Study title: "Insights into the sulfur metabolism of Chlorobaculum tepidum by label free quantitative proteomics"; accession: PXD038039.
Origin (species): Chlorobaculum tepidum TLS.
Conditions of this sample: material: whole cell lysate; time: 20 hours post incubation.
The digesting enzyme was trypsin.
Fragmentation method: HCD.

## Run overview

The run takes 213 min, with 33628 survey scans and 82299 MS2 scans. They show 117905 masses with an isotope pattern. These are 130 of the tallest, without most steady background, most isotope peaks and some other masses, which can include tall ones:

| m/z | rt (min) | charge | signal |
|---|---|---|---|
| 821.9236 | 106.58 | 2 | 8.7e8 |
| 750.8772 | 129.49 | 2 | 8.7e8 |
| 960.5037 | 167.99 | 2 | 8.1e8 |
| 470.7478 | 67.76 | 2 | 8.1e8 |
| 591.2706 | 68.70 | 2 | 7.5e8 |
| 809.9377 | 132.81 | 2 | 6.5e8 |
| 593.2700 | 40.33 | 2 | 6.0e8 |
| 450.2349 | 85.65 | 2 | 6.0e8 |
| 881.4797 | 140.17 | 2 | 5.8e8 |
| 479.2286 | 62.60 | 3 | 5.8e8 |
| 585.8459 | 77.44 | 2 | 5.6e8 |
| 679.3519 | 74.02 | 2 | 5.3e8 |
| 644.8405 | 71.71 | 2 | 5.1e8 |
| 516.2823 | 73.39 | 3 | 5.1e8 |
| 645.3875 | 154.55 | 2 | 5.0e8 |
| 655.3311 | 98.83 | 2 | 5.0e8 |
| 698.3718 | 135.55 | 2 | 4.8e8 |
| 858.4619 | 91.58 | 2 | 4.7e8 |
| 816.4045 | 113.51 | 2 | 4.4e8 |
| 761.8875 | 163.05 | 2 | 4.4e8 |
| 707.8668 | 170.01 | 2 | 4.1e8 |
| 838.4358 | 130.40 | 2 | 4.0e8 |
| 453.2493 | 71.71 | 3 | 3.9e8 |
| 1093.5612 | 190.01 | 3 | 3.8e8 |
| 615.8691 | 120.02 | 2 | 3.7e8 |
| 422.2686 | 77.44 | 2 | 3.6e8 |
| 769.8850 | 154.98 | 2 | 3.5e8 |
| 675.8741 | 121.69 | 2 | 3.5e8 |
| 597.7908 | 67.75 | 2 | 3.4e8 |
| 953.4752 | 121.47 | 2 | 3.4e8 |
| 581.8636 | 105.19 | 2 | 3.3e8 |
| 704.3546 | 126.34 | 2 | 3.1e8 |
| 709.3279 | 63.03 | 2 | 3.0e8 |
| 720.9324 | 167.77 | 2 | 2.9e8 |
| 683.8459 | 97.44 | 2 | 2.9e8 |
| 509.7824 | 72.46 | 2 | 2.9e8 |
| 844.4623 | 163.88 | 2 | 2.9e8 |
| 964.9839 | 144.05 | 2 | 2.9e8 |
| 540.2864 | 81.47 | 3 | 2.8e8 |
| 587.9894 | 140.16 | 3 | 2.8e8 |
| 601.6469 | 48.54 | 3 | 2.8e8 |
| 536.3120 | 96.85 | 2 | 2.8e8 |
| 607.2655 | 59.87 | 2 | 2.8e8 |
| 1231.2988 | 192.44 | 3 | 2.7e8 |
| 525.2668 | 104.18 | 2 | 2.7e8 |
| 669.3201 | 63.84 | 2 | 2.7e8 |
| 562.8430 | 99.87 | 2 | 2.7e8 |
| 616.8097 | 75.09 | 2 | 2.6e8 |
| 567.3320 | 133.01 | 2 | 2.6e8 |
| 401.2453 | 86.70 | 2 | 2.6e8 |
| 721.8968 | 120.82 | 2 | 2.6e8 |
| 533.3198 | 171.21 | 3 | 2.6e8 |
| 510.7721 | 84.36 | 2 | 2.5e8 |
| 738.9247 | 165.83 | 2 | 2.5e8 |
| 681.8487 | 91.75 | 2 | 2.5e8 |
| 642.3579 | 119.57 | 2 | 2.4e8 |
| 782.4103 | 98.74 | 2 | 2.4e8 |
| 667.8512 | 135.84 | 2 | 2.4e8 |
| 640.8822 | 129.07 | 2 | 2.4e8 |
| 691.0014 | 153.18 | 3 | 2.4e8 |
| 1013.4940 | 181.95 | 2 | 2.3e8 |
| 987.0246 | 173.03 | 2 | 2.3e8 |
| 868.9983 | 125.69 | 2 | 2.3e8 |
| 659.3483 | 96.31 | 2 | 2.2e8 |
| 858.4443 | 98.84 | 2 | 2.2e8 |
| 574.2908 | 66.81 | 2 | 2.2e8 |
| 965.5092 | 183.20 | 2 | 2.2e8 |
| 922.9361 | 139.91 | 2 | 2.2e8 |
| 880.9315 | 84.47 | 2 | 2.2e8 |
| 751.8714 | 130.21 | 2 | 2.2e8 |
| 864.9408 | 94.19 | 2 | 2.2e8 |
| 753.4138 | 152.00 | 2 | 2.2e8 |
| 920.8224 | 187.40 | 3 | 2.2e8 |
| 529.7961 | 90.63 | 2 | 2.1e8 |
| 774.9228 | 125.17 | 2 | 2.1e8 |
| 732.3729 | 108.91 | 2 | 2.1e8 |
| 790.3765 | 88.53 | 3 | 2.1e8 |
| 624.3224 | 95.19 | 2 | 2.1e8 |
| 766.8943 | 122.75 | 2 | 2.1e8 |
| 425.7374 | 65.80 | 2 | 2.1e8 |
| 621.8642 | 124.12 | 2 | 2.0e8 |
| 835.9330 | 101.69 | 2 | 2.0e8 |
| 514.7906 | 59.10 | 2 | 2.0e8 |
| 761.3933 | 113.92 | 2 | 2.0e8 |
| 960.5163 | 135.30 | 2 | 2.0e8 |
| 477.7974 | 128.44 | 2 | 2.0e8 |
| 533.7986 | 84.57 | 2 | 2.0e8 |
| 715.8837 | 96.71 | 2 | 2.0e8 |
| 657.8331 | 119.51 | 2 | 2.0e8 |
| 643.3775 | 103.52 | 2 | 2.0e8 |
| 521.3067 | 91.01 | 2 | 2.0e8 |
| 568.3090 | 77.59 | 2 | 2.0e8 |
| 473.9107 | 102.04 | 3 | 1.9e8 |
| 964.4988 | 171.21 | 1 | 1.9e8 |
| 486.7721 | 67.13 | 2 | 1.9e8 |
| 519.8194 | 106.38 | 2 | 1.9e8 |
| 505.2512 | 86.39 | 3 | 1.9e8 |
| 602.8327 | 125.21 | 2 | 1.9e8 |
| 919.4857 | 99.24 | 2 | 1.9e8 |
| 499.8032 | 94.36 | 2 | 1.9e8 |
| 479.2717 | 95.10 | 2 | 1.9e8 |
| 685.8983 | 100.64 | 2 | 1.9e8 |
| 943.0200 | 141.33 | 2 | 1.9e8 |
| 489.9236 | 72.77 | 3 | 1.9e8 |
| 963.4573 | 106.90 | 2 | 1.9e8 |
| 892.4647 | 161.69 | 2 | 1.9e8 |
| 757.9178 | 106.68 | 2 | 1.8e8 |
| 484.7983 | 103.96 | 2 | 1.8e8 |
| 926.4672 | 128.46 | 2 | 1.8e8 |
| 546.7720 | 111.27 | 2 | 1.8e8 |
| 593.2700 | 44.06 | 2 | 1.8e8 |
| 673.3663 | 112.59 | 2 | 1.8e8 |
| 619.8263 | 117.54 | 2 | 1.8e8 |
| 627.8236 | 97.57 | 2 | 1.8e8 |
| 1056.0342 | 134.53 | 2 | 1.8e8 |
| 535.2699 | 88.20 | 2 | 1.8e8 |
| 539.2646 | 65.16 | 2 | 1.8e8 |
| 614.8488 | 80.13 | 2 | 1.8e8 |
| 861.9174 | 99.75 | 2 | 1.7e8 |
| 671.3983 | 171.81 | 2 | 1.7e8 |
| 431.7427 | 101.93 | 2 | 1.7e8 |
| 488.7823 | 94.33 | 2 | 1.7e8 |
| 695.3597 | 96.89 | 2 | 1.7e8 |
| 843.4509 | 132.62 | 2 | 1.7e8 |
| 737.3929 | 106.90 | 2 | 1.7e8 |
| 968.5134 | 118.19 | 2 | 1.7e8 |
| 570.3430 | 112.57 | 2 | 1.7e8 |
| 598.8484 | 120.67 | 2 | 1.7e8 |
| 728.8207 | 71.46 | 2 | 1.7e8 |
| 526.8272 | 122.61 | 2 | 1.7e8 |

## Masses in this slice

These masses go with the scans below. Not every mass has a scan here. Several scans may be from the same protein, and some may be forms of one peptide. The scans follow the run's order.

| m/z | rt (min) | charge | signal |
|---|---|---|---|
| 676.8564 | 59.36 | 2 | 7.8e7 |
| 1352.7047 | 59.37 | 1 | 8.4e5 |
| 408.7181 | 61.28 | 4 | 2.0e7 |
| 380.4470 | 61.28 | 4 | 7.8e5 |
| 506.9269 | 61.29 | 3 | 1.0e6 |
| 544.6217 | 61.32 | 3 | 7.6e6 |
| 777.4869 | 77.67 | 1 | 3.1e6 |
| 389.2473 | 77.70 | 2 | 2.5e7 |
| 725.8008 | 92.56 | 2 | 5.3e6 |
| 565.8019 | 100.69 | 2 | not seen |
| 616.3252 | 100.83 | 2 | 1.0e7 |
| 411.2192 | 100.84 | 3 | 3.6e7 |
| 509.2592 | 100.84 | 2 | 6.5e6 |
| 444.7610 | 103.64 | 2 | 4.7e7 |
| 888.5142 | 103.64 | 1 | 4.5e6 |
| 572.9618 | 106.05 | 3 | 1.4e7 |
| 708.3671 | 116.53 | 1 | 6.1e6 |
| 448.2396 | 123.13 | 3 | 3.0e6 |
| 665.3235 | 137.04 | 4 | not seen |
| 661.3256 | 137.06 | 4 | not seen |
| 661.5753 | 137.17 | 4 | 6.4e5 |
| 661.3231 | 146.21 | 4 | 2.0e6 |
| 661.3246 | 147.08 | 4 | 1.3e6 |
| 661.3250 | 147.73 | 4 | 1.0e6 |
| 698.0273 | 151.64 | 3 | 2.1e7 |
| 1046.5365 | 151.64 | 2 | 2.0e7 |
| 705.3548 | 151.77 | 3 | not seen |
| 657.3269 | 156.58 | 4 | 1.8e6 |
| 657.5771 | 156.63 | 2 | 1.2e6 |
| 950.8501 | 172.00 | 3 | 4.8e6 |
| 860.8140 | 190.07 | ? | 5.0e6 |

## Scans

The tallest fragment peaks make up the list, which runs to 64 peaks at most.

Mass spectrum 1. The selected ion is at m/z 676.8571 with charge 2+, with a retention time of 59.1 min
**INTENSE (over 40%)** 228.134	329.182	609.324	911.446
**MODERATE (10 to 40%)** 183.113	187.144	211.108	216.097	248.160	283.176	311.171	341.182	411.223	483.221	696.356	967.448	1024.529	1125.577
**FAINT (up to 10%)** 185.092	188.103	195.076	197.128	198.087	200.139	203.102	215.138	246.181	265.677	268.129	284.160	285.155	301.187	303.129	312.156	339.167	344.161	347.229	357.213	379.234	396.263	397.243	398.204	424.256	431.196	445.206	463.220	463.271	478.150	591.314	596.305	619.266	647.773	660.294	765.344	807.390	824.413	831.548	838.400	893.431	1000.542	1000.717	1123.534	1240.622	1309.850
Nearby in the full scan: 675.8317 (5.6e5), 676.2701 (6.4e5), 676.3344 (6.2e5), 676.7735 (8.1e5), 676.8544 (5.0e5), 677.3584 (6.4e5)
Putative peptide: INTISQSPTYTK
Est. probability: 99%
From: Enoyl-[acyl-carrier-protein] reductase [NADH] (fabI, Q8KFH6)
Marked peaks: SP internal (185.092); TI-CO internal (187.144); NT-CO internal (188.103); TI-H2O internal (197.128); NT-H2O internal (198.087); a_2 (200.139); b_2-NH3 (211.108); TI internal (215.138); NT internal (216.097); b_2 (228.134); y_2 (248.160); a_3 (301.187); SQS internal (303.129); b_3-H2O (311.171); b_3-NH3 (312.156); b_3 (329.182); y_3 (411.223); b_4-H2O (424.256); PTYT internal (463.220); y_5-H2O (591.314); y_5 (609.324); y_6 (696.356); y_7-NH3 (807.390); y_7 (824.413); y_8-H2O (893.431); y_8 (911.446); y_9 (1024.529); y_10 (1125.577)

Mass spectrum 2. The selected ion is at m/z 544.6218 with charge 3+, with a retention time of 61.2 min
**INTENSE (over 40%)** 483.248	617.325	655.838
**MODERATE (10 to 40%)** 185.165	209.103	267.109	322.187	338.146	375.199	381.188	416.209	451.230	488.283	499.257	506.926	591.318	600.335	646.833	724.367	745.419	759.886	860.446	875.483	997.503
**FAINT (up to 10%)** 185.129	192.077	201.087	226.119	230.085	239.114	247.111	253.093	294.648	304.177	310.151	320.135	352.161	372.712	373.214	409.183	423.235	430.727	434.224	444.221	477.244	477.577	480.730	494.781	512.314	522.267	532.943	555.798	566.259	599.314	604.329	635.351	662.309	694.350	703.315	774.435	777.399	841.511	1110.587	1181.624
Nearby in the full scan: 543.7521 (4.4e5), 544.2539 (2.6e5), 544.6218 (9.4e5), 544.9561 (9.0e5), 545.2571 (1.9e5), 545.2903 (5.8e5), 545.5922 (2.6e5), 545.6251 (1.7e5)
Putative peptide: LAHEALHDKELAER
Est. probability: 99%
From: Enoyl-[acyl-carrier-protein] reductase [NADH] (fabI, Q8KFH6)
Marked peaks: b_2 (185.129); EA internal (201.087); AH internal (209.103); b_4++ (226.119); HE-CO internal (239.114); HD internal (253.093); HE internal (267.109); b_3-H2O (304.177); AHE-H2O internal (320.135); b_3 (322.187); AHE internal (338.146); y_6++ (373.214); y_3 (375.199); HDK internal (381.188); AHEA internal (409.183); a_4 (423.235); y_7++ (430.727); b_8++ (444.221); b_4 (451.230); y_12+++ (483.248); y_4 (488.283); y_8++ (499.257); y_13+++ (506.926); b_5 (522.267); y_9++ (555.798); y_10++ (591.318); y_5-H2O (599.314); y_5 (617.325); b_6 (635.351); y_11-H2O++ (646.833); y_11++ (655.838); y_12++ (724.367); y_6 (745.419); y_13++ (759.886); y_7 (860.446); y_8 (997.503); y_9 (1110.587); y_10 (1181.624)

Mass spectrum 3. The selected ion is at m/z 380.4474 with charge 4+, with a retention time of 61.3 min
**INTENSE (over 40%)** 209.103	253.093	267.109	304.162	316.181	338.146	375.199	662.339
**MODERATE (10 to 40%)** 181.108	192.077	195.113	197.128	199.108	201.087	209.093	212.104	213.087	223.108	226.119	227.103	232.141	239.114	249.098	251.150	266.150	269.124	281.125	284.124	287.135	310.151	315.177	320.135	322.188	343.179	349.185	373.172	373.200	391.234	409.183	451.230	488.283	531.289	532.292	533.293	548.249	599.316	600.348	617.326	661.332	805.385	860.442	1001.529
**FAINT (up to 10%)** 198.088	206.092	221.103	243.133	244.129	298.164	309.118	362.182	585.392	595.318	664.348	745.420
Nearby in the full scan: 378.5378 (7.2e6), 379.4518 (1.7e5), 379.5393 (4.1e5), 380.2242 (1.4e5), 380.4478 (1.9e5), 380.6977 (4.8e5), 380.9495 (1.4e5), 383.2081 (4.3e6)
Relative to scan 2, this peptide measures about 113.08 Da lighter. Recurring here: that scan's y_3, y_4, y_5, y_6 and y_7. Moved by the same mass: that scan's b_3 to 209.103 (b_2 here), b_4 to 338.146 (b_3 here), b_5 to 409.183 (b_4 here).
Putative peptide: AHEALHDKELAER
Est. probability: 99%
From: Enoyl-[acyl-carrier-protein] reductase [NADH] (fabI, Q8KFH6)
Marked peaks: a_2 (181.108); b_2 (209.103); y_2-NH3 (287.135); y_2 (304.162); a_3 (310.151); b_3-H2O (320.135); ALH internal (322.188); b_3 (338.146); DKE internal (373.172); y_3 (375.199); b_4 (409.183); HEAL internal (451.230); y_4 (488.283); y_5-H2O (599.316); y_5 (617.326); y_6 (745.420); y_7 (860.442)

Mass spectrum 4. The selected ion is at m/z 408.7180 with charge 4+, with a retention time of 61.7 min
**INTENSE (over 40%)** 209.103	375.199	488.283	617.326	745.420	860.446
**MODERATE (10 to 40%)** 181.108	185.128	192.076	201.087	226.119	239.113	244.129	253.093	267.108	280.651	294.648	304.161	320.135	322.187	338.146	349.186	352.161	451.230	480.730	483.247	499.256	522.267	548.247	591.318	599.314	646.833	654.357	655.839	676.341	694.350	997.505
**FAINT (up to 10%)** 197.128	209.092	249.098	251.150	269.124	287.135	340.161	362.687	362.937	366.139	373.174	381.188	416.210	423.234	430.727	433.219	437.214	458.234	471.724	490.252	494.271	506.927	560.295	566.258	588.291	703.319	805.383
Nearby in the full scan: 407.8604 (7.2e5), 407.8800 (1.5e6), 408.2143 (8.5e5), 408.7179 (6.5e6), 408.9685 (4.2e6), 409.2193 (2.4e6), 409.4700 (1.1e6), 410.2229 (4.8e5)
Same neutral mass as scan 2, at another charge. Recurring here: that scan's y_7, y_7++, y_8, y_8++, y_10++, y_11++, y_12+++ and y_13+++.
Putative peptide: LAHEALHDKELAER
Est. probability: 99%
From: Enoyl-[acyl-carrier-protein] reductase [NADH] (fabI, Q8KFH6)
Marked peaks: AH-CO internal (181.108); b_2 (185.128); EA internal (201.087); AH internal (209.103); b_4++ (226.119); HE-CO internal (239.113); DK internal (244.129); HE-H2O internal (249.098); LH internal (251.150); HD internal (253.093); HE internal (267.108); y_2-NH3 (287.135); y_2 (304.161); AHE-H2O internal (320.135); b_3 (322.187); AHE internal (338.146); y_12++++ (362.687); y_12++++ 13C (362.937); DKE internal (373.174); y_3 (375.199); HDK internal (381.188); a_4 (423.234); y_7++ (430.727); b_4-H2O (433.219); ALHD internal (437.214); b_4 (451.230); y_12+++ (483.247); y_4 (488.283); y_8-H2O++ (490.252); a_5 (494.271); y_8++ (499.256); y_13+++ (506.927); b_5 (522.267); y_10++ (591.318); y_5-H2O (599.314); y_5 (617.326); y_11-H2O++ (646.833); y_11++ (655.839); y_6 (745.420); y_7 (860.446); y_8 (997.505)

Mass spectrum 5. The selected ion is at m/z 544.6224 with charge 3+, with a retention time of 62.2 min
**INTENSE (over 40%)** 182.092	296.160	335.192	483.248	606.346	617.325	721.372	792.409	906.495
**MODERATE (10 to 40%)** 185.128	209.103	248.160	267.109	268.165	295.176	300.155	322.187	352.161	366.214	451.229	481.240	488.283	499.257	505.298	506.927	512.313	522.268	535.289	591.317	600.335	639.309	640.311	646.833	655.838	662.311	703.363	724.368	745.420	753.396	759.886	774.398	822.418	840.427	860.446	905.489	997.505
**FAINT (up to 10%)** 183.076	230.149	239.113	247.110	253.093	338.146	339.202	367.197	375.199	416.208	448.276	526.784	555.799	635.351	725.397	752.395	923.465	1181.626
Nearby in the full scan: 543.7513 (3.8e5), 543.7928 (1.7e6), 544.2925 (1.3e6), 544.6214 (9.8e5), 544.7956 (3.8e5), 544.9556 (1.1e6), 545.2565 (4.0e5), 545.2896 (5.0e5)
Same precursor as scan 2. Recurring here: scan 2's y_9++, y_10, y_10++, y_11++, y_12++, y_12+++, y_13++ and y_13+++.
Putative peptide: LAHEALHDKELAER
Est. probability: 99%
From: Enoyl-[acyl-carrier-protein] reductase [NADH] (fabI, Q8KFH6)
Marked peaks: b_2 (185.128); b_3 (322.187); AHE internal (338.146); y_3 (375.199); b_4 (451.229); y_12+++ (483.248); y_4 (488.283); y_8++ (499.257); y_13+++ (506.927); b_5 (522.268); y_9++ (555.799); y_10++ (591.317); y_5 (617.325); b_6 (635.351); y_11-H2O++ (646.833); y_11++ (655.838); y_12++ (724.368); y_6 (745.420); y_13++ (759.886); y_7 (860.446); y_8 (997.505); y_10 (1181.626)

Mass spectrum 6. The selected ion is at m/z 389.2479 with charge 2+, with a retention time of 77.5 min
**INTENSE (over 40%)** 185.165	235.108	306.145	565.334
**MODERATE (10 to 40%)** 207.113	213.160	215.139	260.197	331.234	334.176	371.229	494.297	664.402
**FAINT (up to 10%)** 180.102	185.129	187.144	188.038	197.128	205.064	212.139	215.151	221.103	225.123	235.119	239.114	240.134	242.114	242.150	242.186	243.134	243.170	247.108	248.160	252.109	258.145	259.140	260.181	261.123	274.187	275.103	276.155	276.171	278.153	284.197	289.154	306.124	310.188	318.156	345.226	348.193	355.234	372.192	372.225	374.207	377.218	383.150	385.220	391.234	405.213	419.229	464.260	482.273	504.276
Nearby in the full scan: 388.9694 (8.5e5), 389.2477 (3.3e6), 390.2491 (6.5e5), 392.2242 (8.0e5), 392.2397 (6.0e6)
Putative peptide: LVAYALK
Est. probability: 99%
From: Enoyl-[acyl-carrier-protein] reductase [NADH] (fabI, Q8KFH6)
Marked peaks: AL internal (185.129); a_2 (185.165); AY-CO internal (207.113); b_2 (213.160); AY internal (235.108); y_2-H2O (242.186); y_2-NH3 (243.170); y_2 (260.197); b_3 (284.197); AYA internal (306.145); y_3 (331.234); VAY internal (334.176); YAL internal (348.193); VAYA internal (405.213); AYAL internal (419.229); y_4 (494.297); y_5 (565.334); y_6 (664.402)

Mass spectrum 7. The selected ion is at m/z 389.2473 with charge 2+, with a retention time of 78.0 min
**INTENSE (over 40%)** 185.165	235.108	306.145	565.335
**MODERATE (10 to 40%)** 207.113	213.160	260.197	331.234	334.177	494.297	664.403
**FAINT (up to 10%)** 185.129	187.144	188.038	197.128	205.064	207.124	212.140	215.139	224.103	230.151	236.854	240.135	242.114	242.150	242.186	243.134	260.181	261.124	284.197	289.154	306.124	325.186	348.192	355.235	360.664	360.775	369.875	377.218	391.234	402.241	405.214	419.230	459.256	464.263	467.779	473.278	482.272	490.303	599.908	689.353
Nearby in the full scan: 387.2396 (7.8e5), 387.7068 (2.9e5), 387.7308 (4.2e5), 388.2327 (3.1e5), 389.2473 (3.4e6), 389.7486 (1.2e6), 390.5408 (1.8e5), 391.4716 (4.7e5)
The same precursor as scan 6. The peaks in common include that scan's b_2, b_3, y_2, y_3, y_4, y_5 and y_6.
Putative peptide: LVAYALK
Est. probability: 99%
From: Enoyl-[acyl-carrier-protein] reductase [NADH] (fabI, Q8KFH6)
Marked peaks: AL internal (185.129); a_2 (185.165); AY-CO internal (207.113); b_2 (213.160); AY internal (235.108); y_2-H2O (242.186); y_2 (260.197); b_3 (284.197); AYA internal (306.145); y_3 (331.234); VAY internal (334.177); YAL internal (348.192); VAYA internal (405.214); AYAL internal (419.230); y_4 (494.297); y_5 (565.335); y_6 (664.403)

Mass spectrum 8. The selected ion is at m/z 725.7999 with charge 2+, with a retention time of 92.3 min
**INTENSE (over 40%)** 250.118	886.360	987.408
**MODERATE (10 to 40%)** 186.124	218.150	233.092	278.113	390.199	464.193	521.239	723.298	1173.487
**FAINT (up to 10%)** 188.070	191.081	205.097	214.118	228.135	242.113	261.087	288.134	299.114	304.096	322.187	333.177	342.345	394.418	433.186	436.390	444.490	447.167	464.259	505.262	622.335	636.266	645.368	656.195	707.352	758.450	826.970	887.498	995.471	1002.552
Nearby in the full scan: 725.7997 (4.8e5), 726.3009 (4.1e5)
Putative peptide: NYWTYSDMGDAK
Est. probability: 99%
From: Enoyl-[acyl-carrier-protein] reductase [NADH] (fabI, Q8KFH6)
Marked peaks: y_2 (218.150); a_2 (250.118); b_2-NH3 (261.087); b_2 (278.113); WT internal (288.134); DMG internal (304.096); y_3 (333.177); y_4 (390.199); b_3-NH3 (447.167); b_3 (464.193); y_5 (521.239); y_6 (636.266); y_7 (723.298); y_8 (886.360); y_9 (987.408); y_10 (1173.487)

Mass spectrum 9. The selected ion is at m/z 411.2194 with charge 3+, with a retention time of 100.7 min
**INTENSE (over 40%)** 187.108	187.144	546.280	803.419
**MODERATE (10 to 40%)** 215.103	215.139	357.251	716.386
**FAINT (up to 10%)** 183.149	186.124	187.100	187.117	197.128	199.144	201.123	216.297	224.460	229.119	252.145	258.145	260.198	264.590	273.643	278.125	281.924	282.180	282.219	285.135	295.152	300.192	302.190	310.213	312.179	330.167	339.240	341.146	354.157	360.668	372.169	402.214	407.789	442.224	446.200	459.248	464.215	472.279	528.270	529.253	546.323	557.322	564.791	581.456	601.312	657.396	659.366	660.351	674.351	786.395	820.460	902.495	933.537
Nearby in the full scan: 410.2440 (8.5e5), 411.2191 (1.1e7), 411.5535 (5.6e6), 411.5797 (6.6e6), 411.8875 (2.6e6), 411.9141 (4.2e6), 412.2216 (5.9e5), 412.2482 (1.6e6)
Putative peptide: TLDVSGISFHR
Est. probability: 99%
From: Enoyl-[acyl-carrier-protein] reductase [NADH] (fabI, Q8KFH6)
Marked peaks: VS internal (187.108); a_2 (187.144); b_2-H2O (197.128); IS internal (201.123); DV internal (215.103); b_2 (215.139); LD internal (229.119); SGI internal (258.145); y_4++ (273.643); FH internal (285.135); y_2-NH3 (295.152); y_2 (312.179); b_3 (330.167); SFH-H2O internal (354.157); SFH internal (372.169); y_7++ (402.214); y_3-NH3 (442.224); y_3 (459.248); y_4-H2O (528.270); y_4-NH3 (529.253); y_4 (546.280); y_5 (659.366); y_6 (716.386); y_7-NH3 (786.395); y_7 (803.419); y_8 (902.495)

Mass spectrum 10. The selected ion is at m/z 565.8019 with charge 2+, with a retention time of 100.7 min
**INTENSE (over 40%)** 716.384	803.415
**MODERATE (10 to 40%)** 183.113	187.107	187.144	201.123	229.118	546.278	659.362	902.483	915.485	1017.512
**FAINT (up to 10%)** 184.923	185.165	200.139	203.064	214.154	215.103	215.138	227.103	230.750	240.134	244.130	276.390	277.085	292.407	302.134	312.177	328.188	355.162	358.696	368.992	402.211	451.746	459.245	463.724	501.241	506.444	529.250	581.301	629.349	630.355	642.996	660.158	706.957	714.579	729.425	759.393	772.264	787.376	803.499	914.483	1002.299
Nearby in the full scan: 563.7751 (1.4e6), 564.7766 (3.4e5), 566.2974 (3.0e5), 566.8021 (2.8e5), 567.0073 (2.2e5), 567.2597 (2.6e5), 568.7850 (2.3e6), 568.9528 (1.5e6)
Compared with scan 9, this peptide measures about 101.05 Da lighter. Shared peaks include that scan's y_2, y_3, y_4, y_5, y_6, y_7, y_7++ and y_8. Moved by the same mass: that scan's b_3 to 229.118 (b_2 here).
Putative peptide: LDVSGISFHR
Est. probability: 99%
From: Enoyl-[acyl-carrier-protein] reductase [NADH] (fabI, Q8KFH6)
Marked peaks: VS internal (187.107); a_2 (201.123); DV internal (215.103); b_2 (229.118); VSG internal (244.130); DVS internal (302.134); y_2 (312.177); b_3 (328.188); y_6++ (358.696); y_7++ (402.211); y_8++ (451.746); y_3 (459.245); y_4-NH3 (529.250); y_4 (546.278); y_5 (659.362); y_6 (716.384); y_7 (803.415); y_8 (902.483); y_9 (1017.512)

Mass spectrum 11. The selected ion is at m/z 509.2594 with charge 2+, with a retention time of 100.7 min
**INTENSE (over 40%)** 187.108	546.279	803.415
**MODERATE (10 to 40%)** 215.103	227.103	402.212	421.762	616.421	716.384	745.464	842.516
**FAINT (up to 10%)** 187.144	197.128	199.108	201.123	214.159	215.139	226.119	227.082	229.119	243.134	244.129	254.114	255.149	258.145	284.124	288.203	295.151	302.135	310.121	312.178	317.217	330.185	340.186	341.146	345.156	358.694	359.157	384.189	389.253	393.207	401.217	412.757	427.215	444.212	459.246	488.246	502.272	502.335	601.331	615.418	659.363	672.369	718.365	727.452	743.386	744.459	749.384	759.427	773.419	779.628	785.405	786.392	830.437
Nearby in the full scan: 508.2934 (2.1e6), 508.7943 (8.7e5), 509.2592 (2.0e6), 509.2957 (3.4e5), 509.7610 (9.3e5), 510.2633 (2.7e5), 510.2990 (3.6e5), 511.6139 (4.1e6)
Against scan 10, the neutral mass is about 113.09 Da lighter. Shared peaks include scan 10's y_2, y_3, y_4, y_5, y_6, y_6++, y_7 and y_7++. Moved by the same mass: that scan's b_3 to 215.103 (b_2 here).
Putative peptide: DVSGISFHR
Est. probability: 99%
From: Enoyl-[acyl-carrier-protein] reductase [NADH] (fabI, Q8KFH6)
Marked peaks: a_2 (187.108); IS internal (201.123); b_2 (215.103); VSG-H2O internal (226.119); VSG internal (244.129); SGI internal (258.145); b_3-H2O (284.124); y_2-NH3 (295.151); b_3 (302.135); y_2 (312.178); y_5++ (330.185); b_4-H2O (341.146); y_6++ (358.694); b_4 (359.157); y_7-H2O++ (393.207); y_7++ (402.212); y_3 (459.246); y_4 (546.279); y_5 (659.363); y_6 (716.384); y_7-H2O (785.405); y_7-NH3 (786.392); y_7 (803.415)

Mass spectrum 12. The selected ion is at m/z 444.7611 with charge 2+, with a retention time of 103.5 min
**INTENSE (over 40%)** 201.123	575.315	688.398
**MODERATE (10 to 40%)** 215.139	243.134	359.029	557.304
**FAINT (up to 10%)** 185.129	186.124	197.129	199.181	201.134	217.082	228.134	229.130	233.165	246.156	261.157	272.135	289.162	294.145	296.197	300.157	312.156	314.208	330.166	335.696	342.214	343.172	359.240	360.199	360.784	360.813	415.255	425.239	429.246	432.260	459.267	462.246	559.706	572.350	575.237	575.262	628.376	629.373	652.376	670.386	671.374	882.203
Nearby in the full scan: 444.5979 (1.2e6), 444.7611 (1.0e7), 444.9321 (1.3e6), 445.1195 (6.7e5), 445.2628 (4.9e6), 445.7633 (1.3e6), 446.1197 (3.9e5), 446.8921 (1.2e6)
Putative peptide: SLLESIAR
Est. probability: 99%
From: Enoyl-[acyl-carrier-protein] reductase [NADH] (fabI, Q8KFH6)
Marked peaks: IA internal (185.129); b_2 (201.123); LE-CO internal (215.139); ES internal (217.082); y_2-NH3 (229.130); LE internal (243.134); y_2 (246.156); b_3-H2O (296.197); LES-H2O internal (312.156); b_3 (314.208); LES internal (330.166); y_6-H2O++ (335.696); y_3-NH3 (342.214); y_3 (359.240); b_4-H2O (425.239); y_4-NH3 (429.246); y_5-H2O (557.304); y_5 (575.315); y_6-H2O (670.386); y_6-NH3 (671.374); y_6 (688.398)

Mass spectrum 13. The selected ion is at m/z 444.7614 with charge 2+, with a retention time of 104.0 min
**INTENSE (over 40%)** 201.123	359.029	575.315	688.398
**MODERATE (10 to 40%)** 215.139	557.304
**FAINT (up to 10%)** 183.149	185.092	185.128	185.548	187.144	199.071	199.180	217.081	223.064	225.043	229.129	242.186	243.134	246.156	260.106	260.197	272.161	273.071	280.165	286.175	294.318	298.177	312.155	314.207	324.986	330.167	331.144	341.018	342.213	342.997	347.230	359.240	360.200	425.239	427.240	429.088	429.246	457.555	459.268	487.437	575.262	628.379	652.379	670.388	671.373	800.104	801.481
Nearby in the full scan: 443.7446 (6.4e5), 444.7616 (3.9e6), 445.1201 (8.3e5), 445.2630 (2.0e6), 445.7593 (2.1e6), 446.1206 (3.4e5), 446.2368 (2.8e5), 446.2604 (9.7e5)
Same precursor as scan 12. Shared peaks include that scan's b_2, b_3, y_2, y_3, y_5 and y_6.
Putative peptide: SLLESIAR
Est. probability: 99%
From: Enoyl-[acyl-carrier-protein] reductase [NADH] (fabI, Q8KFH6)
Marked peaks: IA internal (185.128); ES-H2O internal (199.071); b_2 (201.123); LE-CO internal (215.139); ES internal (217.081); y_2-NH3 (229.129); LE internal (243.134); y_2 (246.156); SIA internal (272.161); LES-H2O internal (312.155); b_3 (314.207); LES internal (330.167); y_3-NH3 (342.213); y_3 (359.240); b_4-H2O (425.239); y_4-NH3 (429.246); y_5-H2O (557.304); y_5 (575.315); y_6-H2O (670.388); y_6-NH3 (671.373); y_6 (688.398); y_7 (801.481)

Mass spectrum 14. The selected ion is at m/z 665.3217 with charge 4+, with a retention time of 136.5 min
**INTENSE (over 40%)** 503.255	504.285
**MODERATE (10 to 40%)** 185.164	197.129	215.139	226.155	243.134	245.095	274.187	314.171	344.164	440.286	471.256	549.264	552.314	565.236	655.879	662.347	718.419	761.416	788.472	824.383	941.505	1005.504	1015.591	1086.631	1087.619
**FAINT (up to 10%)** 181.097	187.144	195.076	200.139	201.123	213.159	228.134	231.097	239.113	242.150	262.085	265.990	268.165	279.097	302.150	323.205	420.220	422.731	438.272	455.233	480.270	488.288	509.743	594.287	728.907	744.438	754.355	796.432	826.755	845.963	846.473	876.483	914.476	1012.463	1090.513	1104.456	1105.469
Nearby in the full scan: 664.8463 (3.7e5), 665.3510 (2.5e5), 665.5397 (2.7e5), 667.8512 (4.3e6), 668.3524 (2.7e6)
Putative peptide: KVTM(+15.99)QNLFHDGGYSSMGATIPM(+15.99)IK
Est. probability: 50%
Runners-up: KVTMQNLFHDGGYSSM(+15.99)GATIPM(+15.99)IK 10%; another sequence or form 40%
These differ only in where the modification sits.
From: Enoyl-[acyl-carrier-protein] reductase [NADH] (fabI, Q8KFH6), if the peptide is right
Marked peaks (best match): y_4-CH4SO (440.286); y_4 (504.285); y_6 (718.419); b_13++ (754.355); y_8 (846.473); b_19-H2O++ (1012.463)

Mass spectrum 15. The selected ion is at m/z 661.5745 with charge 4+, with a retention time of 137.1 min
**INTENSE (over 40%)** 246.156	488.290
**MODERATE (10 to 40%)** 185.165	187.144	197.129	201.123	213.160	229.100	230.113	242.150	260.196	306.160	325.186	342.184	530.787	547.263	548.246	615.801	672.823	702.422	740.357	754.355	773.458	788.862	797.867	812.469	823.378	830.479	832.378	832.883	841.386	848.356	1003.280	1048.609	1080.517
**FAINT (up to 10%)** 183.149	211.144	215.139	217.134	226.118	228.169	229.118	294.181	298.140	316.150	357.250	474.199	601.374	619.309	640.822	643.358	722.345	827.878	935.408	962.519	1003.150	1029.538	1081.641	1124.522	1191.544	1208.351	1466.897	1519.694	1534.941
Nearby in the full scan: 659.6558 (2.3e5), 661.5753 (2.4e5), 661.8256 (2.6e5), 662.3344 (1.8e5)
Putative peptide: KVTM(+15.99)QNLFHDGGYSSMGATIPMIK at M+1
Est. probability: 95%
From: Enoyl-[acyl-carrier-protein] reductase [NADH] (fabI, Q8KFH6)
Marked peaks: TI-CO internal (187.144); TI-H2O internal (197.129); VT internal (201.123); b_2-NH3 (211.144); TI internal (215.139); b_2 (228.169); PM internal (229.100); GAT internal (230.113); y_2 (260.196); IPM internal (342.184); y_4 (488.290); y_5 (601.374); b_10++ (615.801); y_12-H2O++ (640.822); b_12++ (672.823); y_6 (702.422); b_13++ (754.355); y_7 (773.458); b_14-H2O++ (788.862); b_14++ (797.867); y_8-H2O (812.469); y_8 (830.479); b_15-H2O++ (832.378); b_15-H2O++ 13C (832.883); b_15++ (841.386); b_17++ (935.408)

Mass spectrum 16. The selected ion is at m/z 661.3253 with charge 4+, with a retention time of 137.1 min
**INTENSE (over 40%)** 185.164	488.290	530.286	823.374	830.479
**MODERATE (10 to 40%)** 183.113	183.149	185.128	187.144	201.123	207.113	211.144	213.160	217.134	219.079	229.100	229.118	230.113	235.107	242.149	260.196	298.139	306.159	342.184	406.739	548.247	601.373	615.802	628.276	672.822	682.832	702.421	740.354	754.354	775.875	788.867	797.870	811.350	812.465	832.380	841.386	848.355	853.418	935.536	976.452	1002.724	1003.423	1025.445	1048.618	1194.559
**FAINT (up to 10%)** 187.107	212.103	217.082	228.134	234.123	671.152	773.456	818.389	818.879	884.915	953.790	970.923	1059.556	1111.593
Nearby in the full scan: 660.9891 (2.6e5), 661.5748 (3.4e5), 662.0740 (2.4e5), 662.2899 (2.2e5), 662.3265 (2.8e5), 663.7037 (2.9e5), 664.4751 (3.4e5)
Putative peptide: KVTM(+15.99)QNLFHDGGYSSMGATIPMIK
Est. probability: 90%
From: Enoyl-[acyl-carrier-protein] reductase [NADH] (fabI, Q8KFH6)
Marked peaks: b_2-NH3 (211.144); GAT-H2O internal (212.103); GAT internal (230.113); y_2 (260.196); IPM internal (342.184); y_8-H2O++ (406.739); y_4 (488.290); y_5 (601.373); b_10++ (615.802); b_12++ (672.822); y_6 (702.421); b_13++ (754.354); y_7 (773.456); b_14-H2O++ (788.867); b_14++ (797.870); y_8-H2O (812.465); y_8 (830.479); b_15-H2O++ (832.380); b_15++ (841.386)

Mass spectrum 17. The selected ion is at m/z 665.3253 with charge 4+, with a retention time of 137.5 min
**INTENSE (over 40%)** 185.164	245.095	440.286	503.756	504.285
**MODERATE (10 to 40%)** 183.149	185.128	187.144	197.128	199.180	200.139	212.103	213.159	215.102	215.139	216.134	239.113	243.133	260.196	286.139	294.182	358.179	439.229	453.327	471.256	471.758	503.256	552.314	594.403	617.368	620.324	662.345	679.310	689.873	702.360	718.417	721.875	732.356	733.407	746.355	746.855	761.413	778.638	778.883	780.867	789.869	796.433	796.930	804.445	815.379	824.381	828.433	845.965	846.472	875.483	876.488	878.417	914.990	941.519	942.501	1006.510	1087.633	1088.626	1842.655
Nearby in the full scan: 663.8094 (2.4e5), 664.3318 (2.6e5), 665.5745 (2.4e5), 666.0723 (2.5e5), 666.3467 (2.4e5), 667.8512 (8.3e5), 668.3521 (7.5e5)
Against scan 16, the neutral mass is about 16.00 Da heavier. The peaks in common include that scan's y_2. Shifted by that mass: scan 16's y_4 to 504.285, y_5 to 617.368, y_6 to 718.417, y_8 to 846.472.
Putative peptide: KVTMQNLFHDGGYSSM(+15.99)GATIPM(+15.99)IK
Est. probability: 90%
From: Enoyl-[acyl-carrier-protein] reductase [NADH] (fabI, Q8KFH6)
Marked peaks: y_2 (260.196); IPM(+15.99) internal (358.179); y_4-CH4SO (440.286); y_4 (504.285); y_5 (617.368); b_6 (702.360); y_6 (718.417); b_13++ (746.355); b_13++ 13C (746.855); b_14-H2O++ (780.867); b_14++ (789.869); b_15-H2O++ (824.381); y_8 (846.472)

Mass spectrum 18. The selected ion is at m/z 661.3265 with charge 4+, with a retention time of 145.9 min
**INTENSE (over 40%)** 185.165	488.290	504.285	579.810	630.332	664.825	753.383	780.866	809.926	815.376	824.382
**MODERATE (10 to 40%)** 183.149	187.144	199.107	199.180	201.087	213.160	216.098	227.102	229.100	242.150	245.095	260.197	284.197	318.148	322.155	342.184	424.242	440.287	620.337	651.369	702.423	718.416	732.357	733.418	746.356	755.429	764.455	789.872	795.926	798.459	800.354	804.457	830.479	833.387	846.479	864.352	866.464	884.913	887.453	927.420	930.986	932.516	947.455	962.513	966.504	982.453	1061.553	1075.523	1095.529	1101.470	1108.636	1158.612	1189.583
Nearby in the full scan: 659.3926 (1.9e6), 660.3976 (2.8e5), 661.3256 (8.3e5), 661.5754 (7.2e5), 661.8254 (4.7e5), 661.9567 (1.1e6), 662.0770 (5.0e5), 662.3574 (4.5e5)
Compared with scan 17, the neutral mass is about 16.00 Da lighter. Recurring here: scan 17's b_13++, b_14++, y_2, y_4, y_6 and y_8.
Putative peptide: KVTMQNLFHDGGYSSMGATIPM(+15.99)IK
Est. probability: 60%
Runners-up: KVTMQNLFHDGGYSSM(+15.99)GATIPMIK 30%
These differ only in where the modification sits.
From: Enoyl-[acyl-carrier-protein] reductase [NADH] (fabI, Q8KFH6)
Marked peaks (best match): y_2 (260.197); y_4-CH4SO (440.287); y_4 (504.285); b_12++ (664.825); y_6 (718.416); b_13++ (746.356); b_14-H2O++ (780.866); b_14++ (789.872); b_15-H2O++ (824.382); b_15++ (833.387); y_8 (846.479); b_17++ (927.420); b_8 (962.513)
Probably co-isolated: TSIKPEVVVGNHDELLEALTPEQAITESKR (5+, m/z 661.56): y_5 (620.337); y_6 (733.418); b_7 (755.429); y_7 (804.457); y_8 (932.516); y_9 (1061.553); y_10 (1158.612)

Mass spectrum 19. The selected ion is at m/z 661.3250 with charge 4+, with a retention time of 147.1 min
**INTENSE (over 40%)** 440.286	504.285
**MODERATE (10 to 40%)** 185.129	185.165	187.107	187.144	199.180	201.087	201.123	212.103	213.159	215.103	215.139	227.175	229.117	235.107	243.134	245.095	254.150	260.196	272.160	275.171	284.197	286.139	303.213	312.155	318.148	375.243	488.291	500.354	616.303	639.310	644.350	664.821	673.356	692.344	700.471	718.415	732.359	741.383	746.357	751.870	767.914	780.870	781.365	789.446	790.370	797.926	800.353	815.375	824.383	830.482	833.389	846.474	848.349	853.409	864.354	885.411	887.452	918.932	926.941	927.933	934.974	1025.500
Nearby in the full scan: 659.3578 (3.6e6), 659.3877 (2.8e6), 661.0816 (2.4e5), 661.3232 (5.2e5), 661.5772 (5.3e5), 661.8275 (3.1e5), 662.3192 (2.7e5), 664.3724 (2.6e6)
Compared with scan 17, this peptide measures about 16.00 Da lighter. The peaks in common include that scan's b_13++, y_2, y_4, y_6 and y_8.
Putative peptide: KVTMQNLFHDGGYSSMGATIPM(+15.99)IK
Est. probability: 90%
From: Enoyl-[acyl-carrier-protein] reductase [NADH] (fabI, Q8KFH6)
Marked peaks: y_2 (260.196); y_4-CH4SO (440.286); y_4 (504.285); b_12++ (664.821); y_6 (718.415); b_13++ (746.357); b_14-H2O++ (780.870); b_14-NH3++ (781.365); y_7 (789.446); b_15-H2O++ (824.383); b_15++ (833.389); y_8 (846.474)

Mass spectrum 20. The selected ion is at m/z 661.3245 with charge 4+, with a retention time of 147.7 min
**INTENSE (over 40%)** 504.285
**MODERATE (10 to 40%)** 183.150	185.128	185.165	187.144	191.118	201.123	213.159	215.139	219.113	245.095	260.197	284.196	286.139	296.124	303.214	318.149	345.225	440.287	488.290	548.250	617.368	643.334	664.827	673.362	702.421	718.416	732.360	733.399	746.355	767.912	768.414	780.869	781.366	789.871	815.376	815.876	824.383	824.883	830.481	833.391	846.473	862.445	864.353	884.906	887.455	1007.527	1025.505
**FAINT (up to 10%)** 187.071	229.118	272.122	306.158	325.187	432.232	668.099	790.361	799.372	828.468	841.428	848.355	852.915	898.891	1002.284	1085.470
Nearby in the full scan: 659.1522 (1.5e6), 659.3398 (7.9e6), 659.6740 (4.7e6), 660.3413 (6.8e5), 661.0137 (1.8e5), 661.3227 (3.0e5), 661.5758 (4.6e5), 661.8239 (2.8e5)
Same precursor as scan 19. Shared peaks include scan 19's b_12++, b_13++, b_15++, y_2, y_4, y_6 and y_8.
Putative peptide: KVTMQNLFHDGGYSSMGATIPM(+15.99)IK
Est. probability: 90%
From: Enoyl-[acyl-carrier-protein] reductase [NADH] (fabI, Q8KFH6)
Marked peaks: y_2 (260.197); y_4-CH4SO (440.287); y_4 (504.285); y_5 (617.368); b_12++ (664.827); y_6 (718.416); b_13++ (746.355); b_14-H2O++ (780.869); b_14-H2O++ 13C (781.366); b_14++ (789.871); b_15-H2O++ (824.383); b_15-H2O++ 13C (824.883); y_8-H2O (828.468); b_15++ (833.391); y_8 (846.473)

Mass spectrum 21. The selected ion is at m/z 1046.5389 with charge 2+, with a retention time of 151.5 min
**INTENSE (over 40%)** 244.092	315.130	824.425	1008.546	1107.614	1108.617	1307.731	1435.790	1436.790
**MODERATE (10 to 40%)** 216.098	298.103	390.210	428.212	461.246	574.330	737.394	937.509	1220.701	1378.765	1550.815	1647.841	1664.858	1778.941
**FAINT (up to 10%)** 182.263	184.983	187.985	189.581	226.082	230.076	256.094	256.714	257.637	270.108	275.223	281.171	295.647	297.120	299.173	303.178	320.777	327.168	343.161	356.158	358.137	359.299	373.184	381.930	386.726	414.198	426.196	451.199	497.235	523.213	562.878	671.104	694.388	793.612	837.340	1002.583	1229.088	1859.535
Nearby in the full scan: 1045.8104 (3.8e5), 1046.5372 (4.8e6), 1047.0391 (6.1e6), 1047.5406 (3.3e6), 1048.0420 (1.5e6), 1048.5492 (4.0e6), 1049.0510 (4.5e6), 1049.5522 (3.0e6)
Putative peptide: NEALNDGASIVALSYIASQR
Est. probability: 99%
From: Enoyl-[acyl-carrier-protein] reductase [NADH] (fabI, Q8KFH6)
Marked peaks: a_2 (216.098); b_2-H2O (226.082); ND internal (230.076); b_2 (244.092); b_3-H2O (297.120); b_3-NH3 (298.103); ALN internal (299.173); y_2 (303.178); b_3 (315.130); LND internal (343.161); NDGA internal (358.137); y_3-NH3 (373.184); y_3 (390.210); ALND internal (414.198); b_4 (428.212); y_4 (461.246); y_5 (574.330); y_6 (737.394); y_7 (824.425); y_8 (937.509); y_9 (1008.546); y_10 (1107.614); y_10 13C (1108.617); y_11 (1220.701); y_12 (1307.731); y_13 (1378.765); y_14 (1435.790); y_14 13C (1436.790); y_15 (1550.815); y_16-NH3 (1647.841); y_16 (1664.858)

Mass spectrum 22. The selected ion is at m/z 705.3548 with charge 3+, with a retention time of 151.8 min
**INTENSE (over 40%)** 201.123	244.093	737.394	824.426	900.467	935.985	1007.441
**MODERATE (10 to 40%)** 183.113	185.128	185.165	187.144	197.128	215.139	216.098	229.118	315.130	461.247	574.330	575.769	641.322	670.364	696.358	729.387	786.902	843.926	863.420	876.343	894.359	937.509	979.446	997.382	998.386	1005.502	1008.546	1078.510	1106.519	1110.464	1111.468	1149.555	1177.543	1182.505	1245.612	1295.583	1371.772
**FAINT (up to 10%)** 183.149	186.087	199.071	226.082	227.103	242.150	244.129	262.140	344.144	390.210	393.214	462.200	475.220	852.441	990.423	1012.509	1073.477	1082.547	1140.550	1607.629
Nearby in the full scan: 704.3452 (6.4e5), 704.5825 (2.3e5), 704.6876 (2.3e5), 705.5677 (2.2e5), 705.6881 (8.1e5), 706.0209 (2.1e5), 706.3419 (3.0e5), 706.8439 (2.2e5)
Relative to scan 21, this peptide measures about 21.98 Da heavier. Shared peaks include scan 21's b_3, y_3, y_4, y_5, y_6, y_7, y_8 and y_9.
Putative peptide: NEALNDGASIVALSYIASQR with a sodium ion in place of a proton (+21.982 Da) (unlocalised)
Est. probability: 90%
From: Enoyl-[acyl-carrier-protein] reductase [NADH] (fabI, Q8KFH6)
Marked peaks: SI-H2O internal (183.113); AL internal (185.128); SI internal (201.123); a_2 (216.098); b_2-H2O (226.082); b_2 (244.093); b_3 (315.130); y_3 (390.210); y_4 (461.247); y_5 (574.330); y_6 (737.394); y_15++ (786.902); y_7 (824.426); y_16++ (843.926); b_9-H2O (876.343); b_9 (894.359); y_17++ (900.467); y_18++ (935.985); y_8 (937.509); a_10 (979.446); b_10 (1007.441); y_9 (1008.546); a_11 (1078.510); b_11 (1106.519); a_12 (1149.555); b_12 (1177.543)

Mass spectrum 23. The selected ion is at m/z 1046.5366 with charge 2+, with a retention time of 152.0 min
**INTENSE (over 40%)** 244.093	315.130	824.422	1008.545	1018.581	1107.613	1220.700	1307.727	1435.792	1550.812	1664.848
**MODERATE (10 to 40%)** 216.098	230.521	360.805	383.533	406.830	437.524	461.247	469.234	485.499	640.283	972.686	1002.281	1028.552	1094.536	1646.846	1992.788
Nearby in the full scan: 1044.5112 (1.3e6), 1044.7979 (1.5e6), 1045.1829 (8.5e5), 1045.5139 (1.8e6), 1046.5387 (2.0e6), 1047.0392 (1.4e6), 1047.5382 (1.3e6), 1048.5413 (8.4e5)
Same precursor as scan 21. Recurring here: scan 21's y_7, y_9, y_10, y_11, y_12, y_14, y_15 and y_16.
Putative peptide: NEALNDGASIVALSYIASQR
Est. probability: 99%
From: Enoyl-[acyl-carrier-protein] reductase [NADH] (fabI, Q8KFH6)
Marked peaks: a_2 (216.098); b_2 (244.093); b_3 (315.130); y_4 (461.247); y_7 (824.422); y_9 (1008.545); y_10 (1107.613); y_11 (1220.700); y_12 (1307.727); y_14 (1435.792); y_15 (1550.812); y_16-H2O (1646.846); y_16 (1664.848)

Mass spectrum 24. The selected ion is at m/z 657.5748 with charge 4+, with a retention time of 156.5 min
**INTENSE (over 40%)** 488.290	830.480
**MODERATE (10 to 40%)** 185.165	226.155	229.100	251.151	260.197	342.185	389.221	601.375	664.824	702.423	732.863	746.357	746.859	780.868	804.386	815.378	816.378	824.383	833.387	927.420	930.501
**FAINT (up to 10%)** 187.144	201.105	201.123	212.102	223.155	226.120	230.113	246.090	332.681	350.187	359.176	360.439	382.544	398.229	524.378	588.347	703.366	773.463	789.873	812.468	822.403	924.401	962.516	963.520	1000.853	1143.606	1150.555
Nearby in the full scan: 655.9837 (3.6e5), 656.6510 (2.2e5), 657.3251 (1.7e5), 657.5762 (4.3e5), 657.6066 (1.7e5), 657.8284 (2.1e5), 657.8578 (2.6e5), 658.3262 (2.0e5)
Putative peptide: KVTMQNLFHDGGYSSMGATIPMIK at M+1
Est. probability: 90%
From: Enoyl-[acyl-carrier-protein] reductase [NADH] (fabI, Q8KFH6)
Marked peaks: PM-CO internal (201.105); VT internal (201.123); GAT-H2O internal (212.102); PM internal (229.100); GAT internal (230.113); y_2 (260.197); IPM internal (342.185); y_4 (488.290); y_5 (601.375); b_12++ (664.824); y_6 (702.423); b_13++ (746.357); b_13++ 13C (746.859); y_7 (773.463); b_14-H2O++ (780.868); b_14++ (789.873); y_8-H2O (812.468); b_15-H2O++ (824.383); y_8 (830.480); b_15++ (833.387); b_17++ (927.420); b_8 (962.516); b_8 13C (963.520)

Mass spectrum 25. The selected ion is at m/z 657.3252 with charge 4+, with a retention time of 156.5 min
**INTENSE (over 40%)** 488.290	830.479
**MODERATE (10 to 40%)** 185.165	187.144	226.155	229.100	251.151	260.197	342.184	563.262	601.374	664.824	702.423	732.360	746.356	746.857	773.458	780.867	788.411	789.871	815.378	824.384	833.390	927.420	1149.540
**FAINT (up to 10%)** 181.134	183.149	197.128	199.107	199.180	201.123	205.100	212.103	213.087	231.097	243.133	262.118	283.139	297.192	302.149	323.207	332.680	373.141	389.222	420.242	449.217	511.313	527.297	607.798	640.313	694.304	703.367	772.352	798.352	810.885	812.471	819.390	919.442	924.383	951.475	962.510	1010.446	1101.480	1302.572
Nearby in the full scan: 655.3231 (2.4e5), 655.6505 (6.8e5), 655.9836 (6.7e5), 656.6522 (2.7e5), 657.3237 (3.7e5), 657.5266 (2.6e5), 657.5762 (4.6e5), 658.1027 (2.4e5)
Compared with scan 20, this peptide measures about 16.00 Da lighter. Recurring here: scan 20's b_12++, b_13++, b_14++, b_15++ and y_2. Shifted by that mass: that scan's y_4 to 488.290, y_5 to 601.374, y_6 to 702.423, y_8 to 830.479.
Putative peptide: KVTMQNLFHDGGYSSMGATIPMIK
Est. probability: 99%
From: Enoyl-[acyl-carrier-protein] reductase [NADH] (fabI, Q8KFH6)
Marked peaks: VT internal (201.123); PM internal (229.100); y_2 (260.197); IPM internal (342.184); y_4 (488.290); y_5 (601.374); b_10++ (607.798); b_12++ (664.824); y_6 (702.423); b_13++ (746.356); b_13++ 13C (746.857); y_7 (773.458); b_14-H2O++ (780.867); b_14++ (789.871); y_8-H2O (812.471); b_15-H2O++ (824.384); y_8 (830.479); b_15++ (833.390); b_17++ (927.420); b_8 (962.510); y_21++ (1149.540)

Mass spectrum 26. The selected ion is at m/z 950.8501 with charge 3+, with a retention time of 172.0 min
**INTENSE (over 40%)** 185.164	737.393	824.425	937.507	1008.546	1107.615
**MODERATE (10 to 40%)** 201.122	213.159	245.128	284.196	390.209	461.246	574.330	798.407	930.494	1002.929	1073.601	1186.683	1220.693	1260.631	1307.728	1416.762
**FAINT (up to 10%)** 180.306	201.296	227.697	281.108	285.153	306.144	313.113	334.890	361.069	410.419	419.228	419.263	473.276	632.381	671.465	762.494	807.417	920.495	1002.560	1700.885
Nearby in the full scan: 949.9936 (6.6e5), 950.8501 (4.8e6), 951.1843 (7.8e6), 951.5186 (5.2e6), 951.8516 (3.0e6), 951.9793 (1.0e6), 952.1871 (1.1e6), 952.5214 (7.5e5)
Compared with scan 21, this peptide measures about 758.47 Da heavier. Recurring here: that scan's y_5, y_6, y_7, y_8, y_9, y_10, y_11 and y_12. Shifted by that mass: scan 21's b_2 to 1002.560 (b_9 here), b_3 to 1073.601 (b_10 here), b_4 to 1186.683 (b_11 here).
Putative peptide: LVAYALKNEALNDGASIVALSYIASQR
Est. probability: 99%
From: Enoyl-[acyl-carrier-protein] reductase [NADH] (fabI, Q8KFH6)
Marked peaks: a_2 (185.164); SI internal (201.122); b_2 (213.159); b_3 (284.196); AYA internal (306.144); y_3 (390.209); AYAL internal (419.228); y_4 (461.246); y_5 (574.330); y_6 (737.393); b_16-NH3++ (807.417); y_7 (824.425); y_8 (937.507); b_9 (1002.560); y_9 (1008.546); b_10 (1073.601); y_10 (1107.615); b_11 (1186.683); y_11 (1220.693); y_12 (1307.728)

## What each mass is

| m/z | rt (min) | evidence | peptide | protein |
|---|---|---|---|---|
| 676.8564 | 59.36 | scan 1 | INTISQSPTYTK | fabI |
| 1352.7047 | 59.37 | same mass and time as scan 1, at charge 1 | INTISQSPTYTK | fabI |
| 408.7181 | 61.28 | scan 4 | LAHEALHDKELAER | fabI |
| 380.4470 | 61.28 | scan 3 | AHEALHDKELAER | fabI |
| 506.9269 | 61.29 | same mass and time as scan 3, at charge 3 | AHEALHDKELAER | fabI |
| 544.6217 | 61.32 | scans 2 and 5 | LAHEALHDKELAER | fabI |
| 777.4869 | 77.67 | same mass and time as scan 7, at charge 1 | LVAYALK | fabI |
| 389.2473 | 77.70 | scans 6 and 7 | LVAYALK | fabI |
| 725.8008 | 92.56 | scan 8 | NYWTYSDMGDAK | fabI |
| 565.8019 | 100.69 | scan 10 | LDVSGISFHR | fabI |
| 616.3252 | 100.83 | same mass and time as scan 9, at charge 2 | TLDVSGISFHR | fabI |
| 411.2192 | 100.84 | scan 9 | TLDVSGISFHR | fabI |
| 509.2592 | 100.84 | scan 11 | DVSGISFHR | fabI |
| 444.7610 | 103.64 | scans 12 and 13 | SLLESIAR | fabI |
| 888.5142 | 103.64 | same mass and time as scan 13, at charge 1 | SLLESIAR | fabI |
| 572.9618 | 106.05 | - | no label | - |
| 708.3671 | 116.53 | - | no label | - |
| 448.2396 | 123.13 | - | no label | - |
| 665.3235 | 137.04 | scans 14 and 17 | KVTMQNLFHDGGYSSM(+15.99)GATIPM(+15.99)IK | fabI |
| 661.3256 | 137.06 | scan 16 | KVTM(+15.99)QNLFHDGGYSSMGATIPMIK | fabI |
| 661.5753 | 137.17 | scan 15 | KVTM(+15.99)QNLFHDGGYSSMGATIPMIK at M+1 | fabI |
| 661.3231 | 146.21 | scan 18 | KVTMQNLFHDGGYSSMGATIPM(+15.99)IK (site uncertain) | fabI |
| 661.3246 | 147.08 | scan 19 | KVTMQNLFHDGGYSSMGATIPM(+15.99)IK | fabI |
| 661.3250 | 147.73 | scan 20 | KVTMQNLFHDGGYSSMGATIPM(+15.99)IK | fabI |
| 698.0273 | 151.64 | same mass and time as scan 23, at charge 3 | NEALNDGASIVALSYIASQR | fabI |
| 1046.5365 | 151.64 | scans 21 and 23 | NEALNDGASIVALSYIASQR | fabI |
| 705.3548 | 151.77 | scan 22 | NEALNDGASIVALSYIASQR, carrying a sodium ion in place of a proton (+21.982 Da) at an undetermined site | fabI |
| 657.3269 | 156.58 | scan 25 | KVTMQNLFHDGGYSSMGATIPMIK | fabI |
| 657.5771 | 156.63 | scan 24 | KVTMQNLFHDGGYSSMGATIPMIK at M+1 | fabI |
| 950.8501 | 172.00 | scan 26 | LVAYALKNEALNDGASIVALSYIASQR | fabI |
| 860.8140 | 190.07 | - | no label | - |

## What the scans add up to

- Scans 1, 2, 3, 4, 5, 6, 7, 8, 9, 10, 11, 12, 13, 15, 16, 17, 18, 19, 20, 21, 22, 23, 24, 25 and 26: 12 peptides of Enoyl-[acyl-carrier-protein] reductase [NADH] (fabI, Q8KFH6). These scans cover residues 122-179, 192-203 and 246-283 of its 293 residues. Scan 14 may belong here too.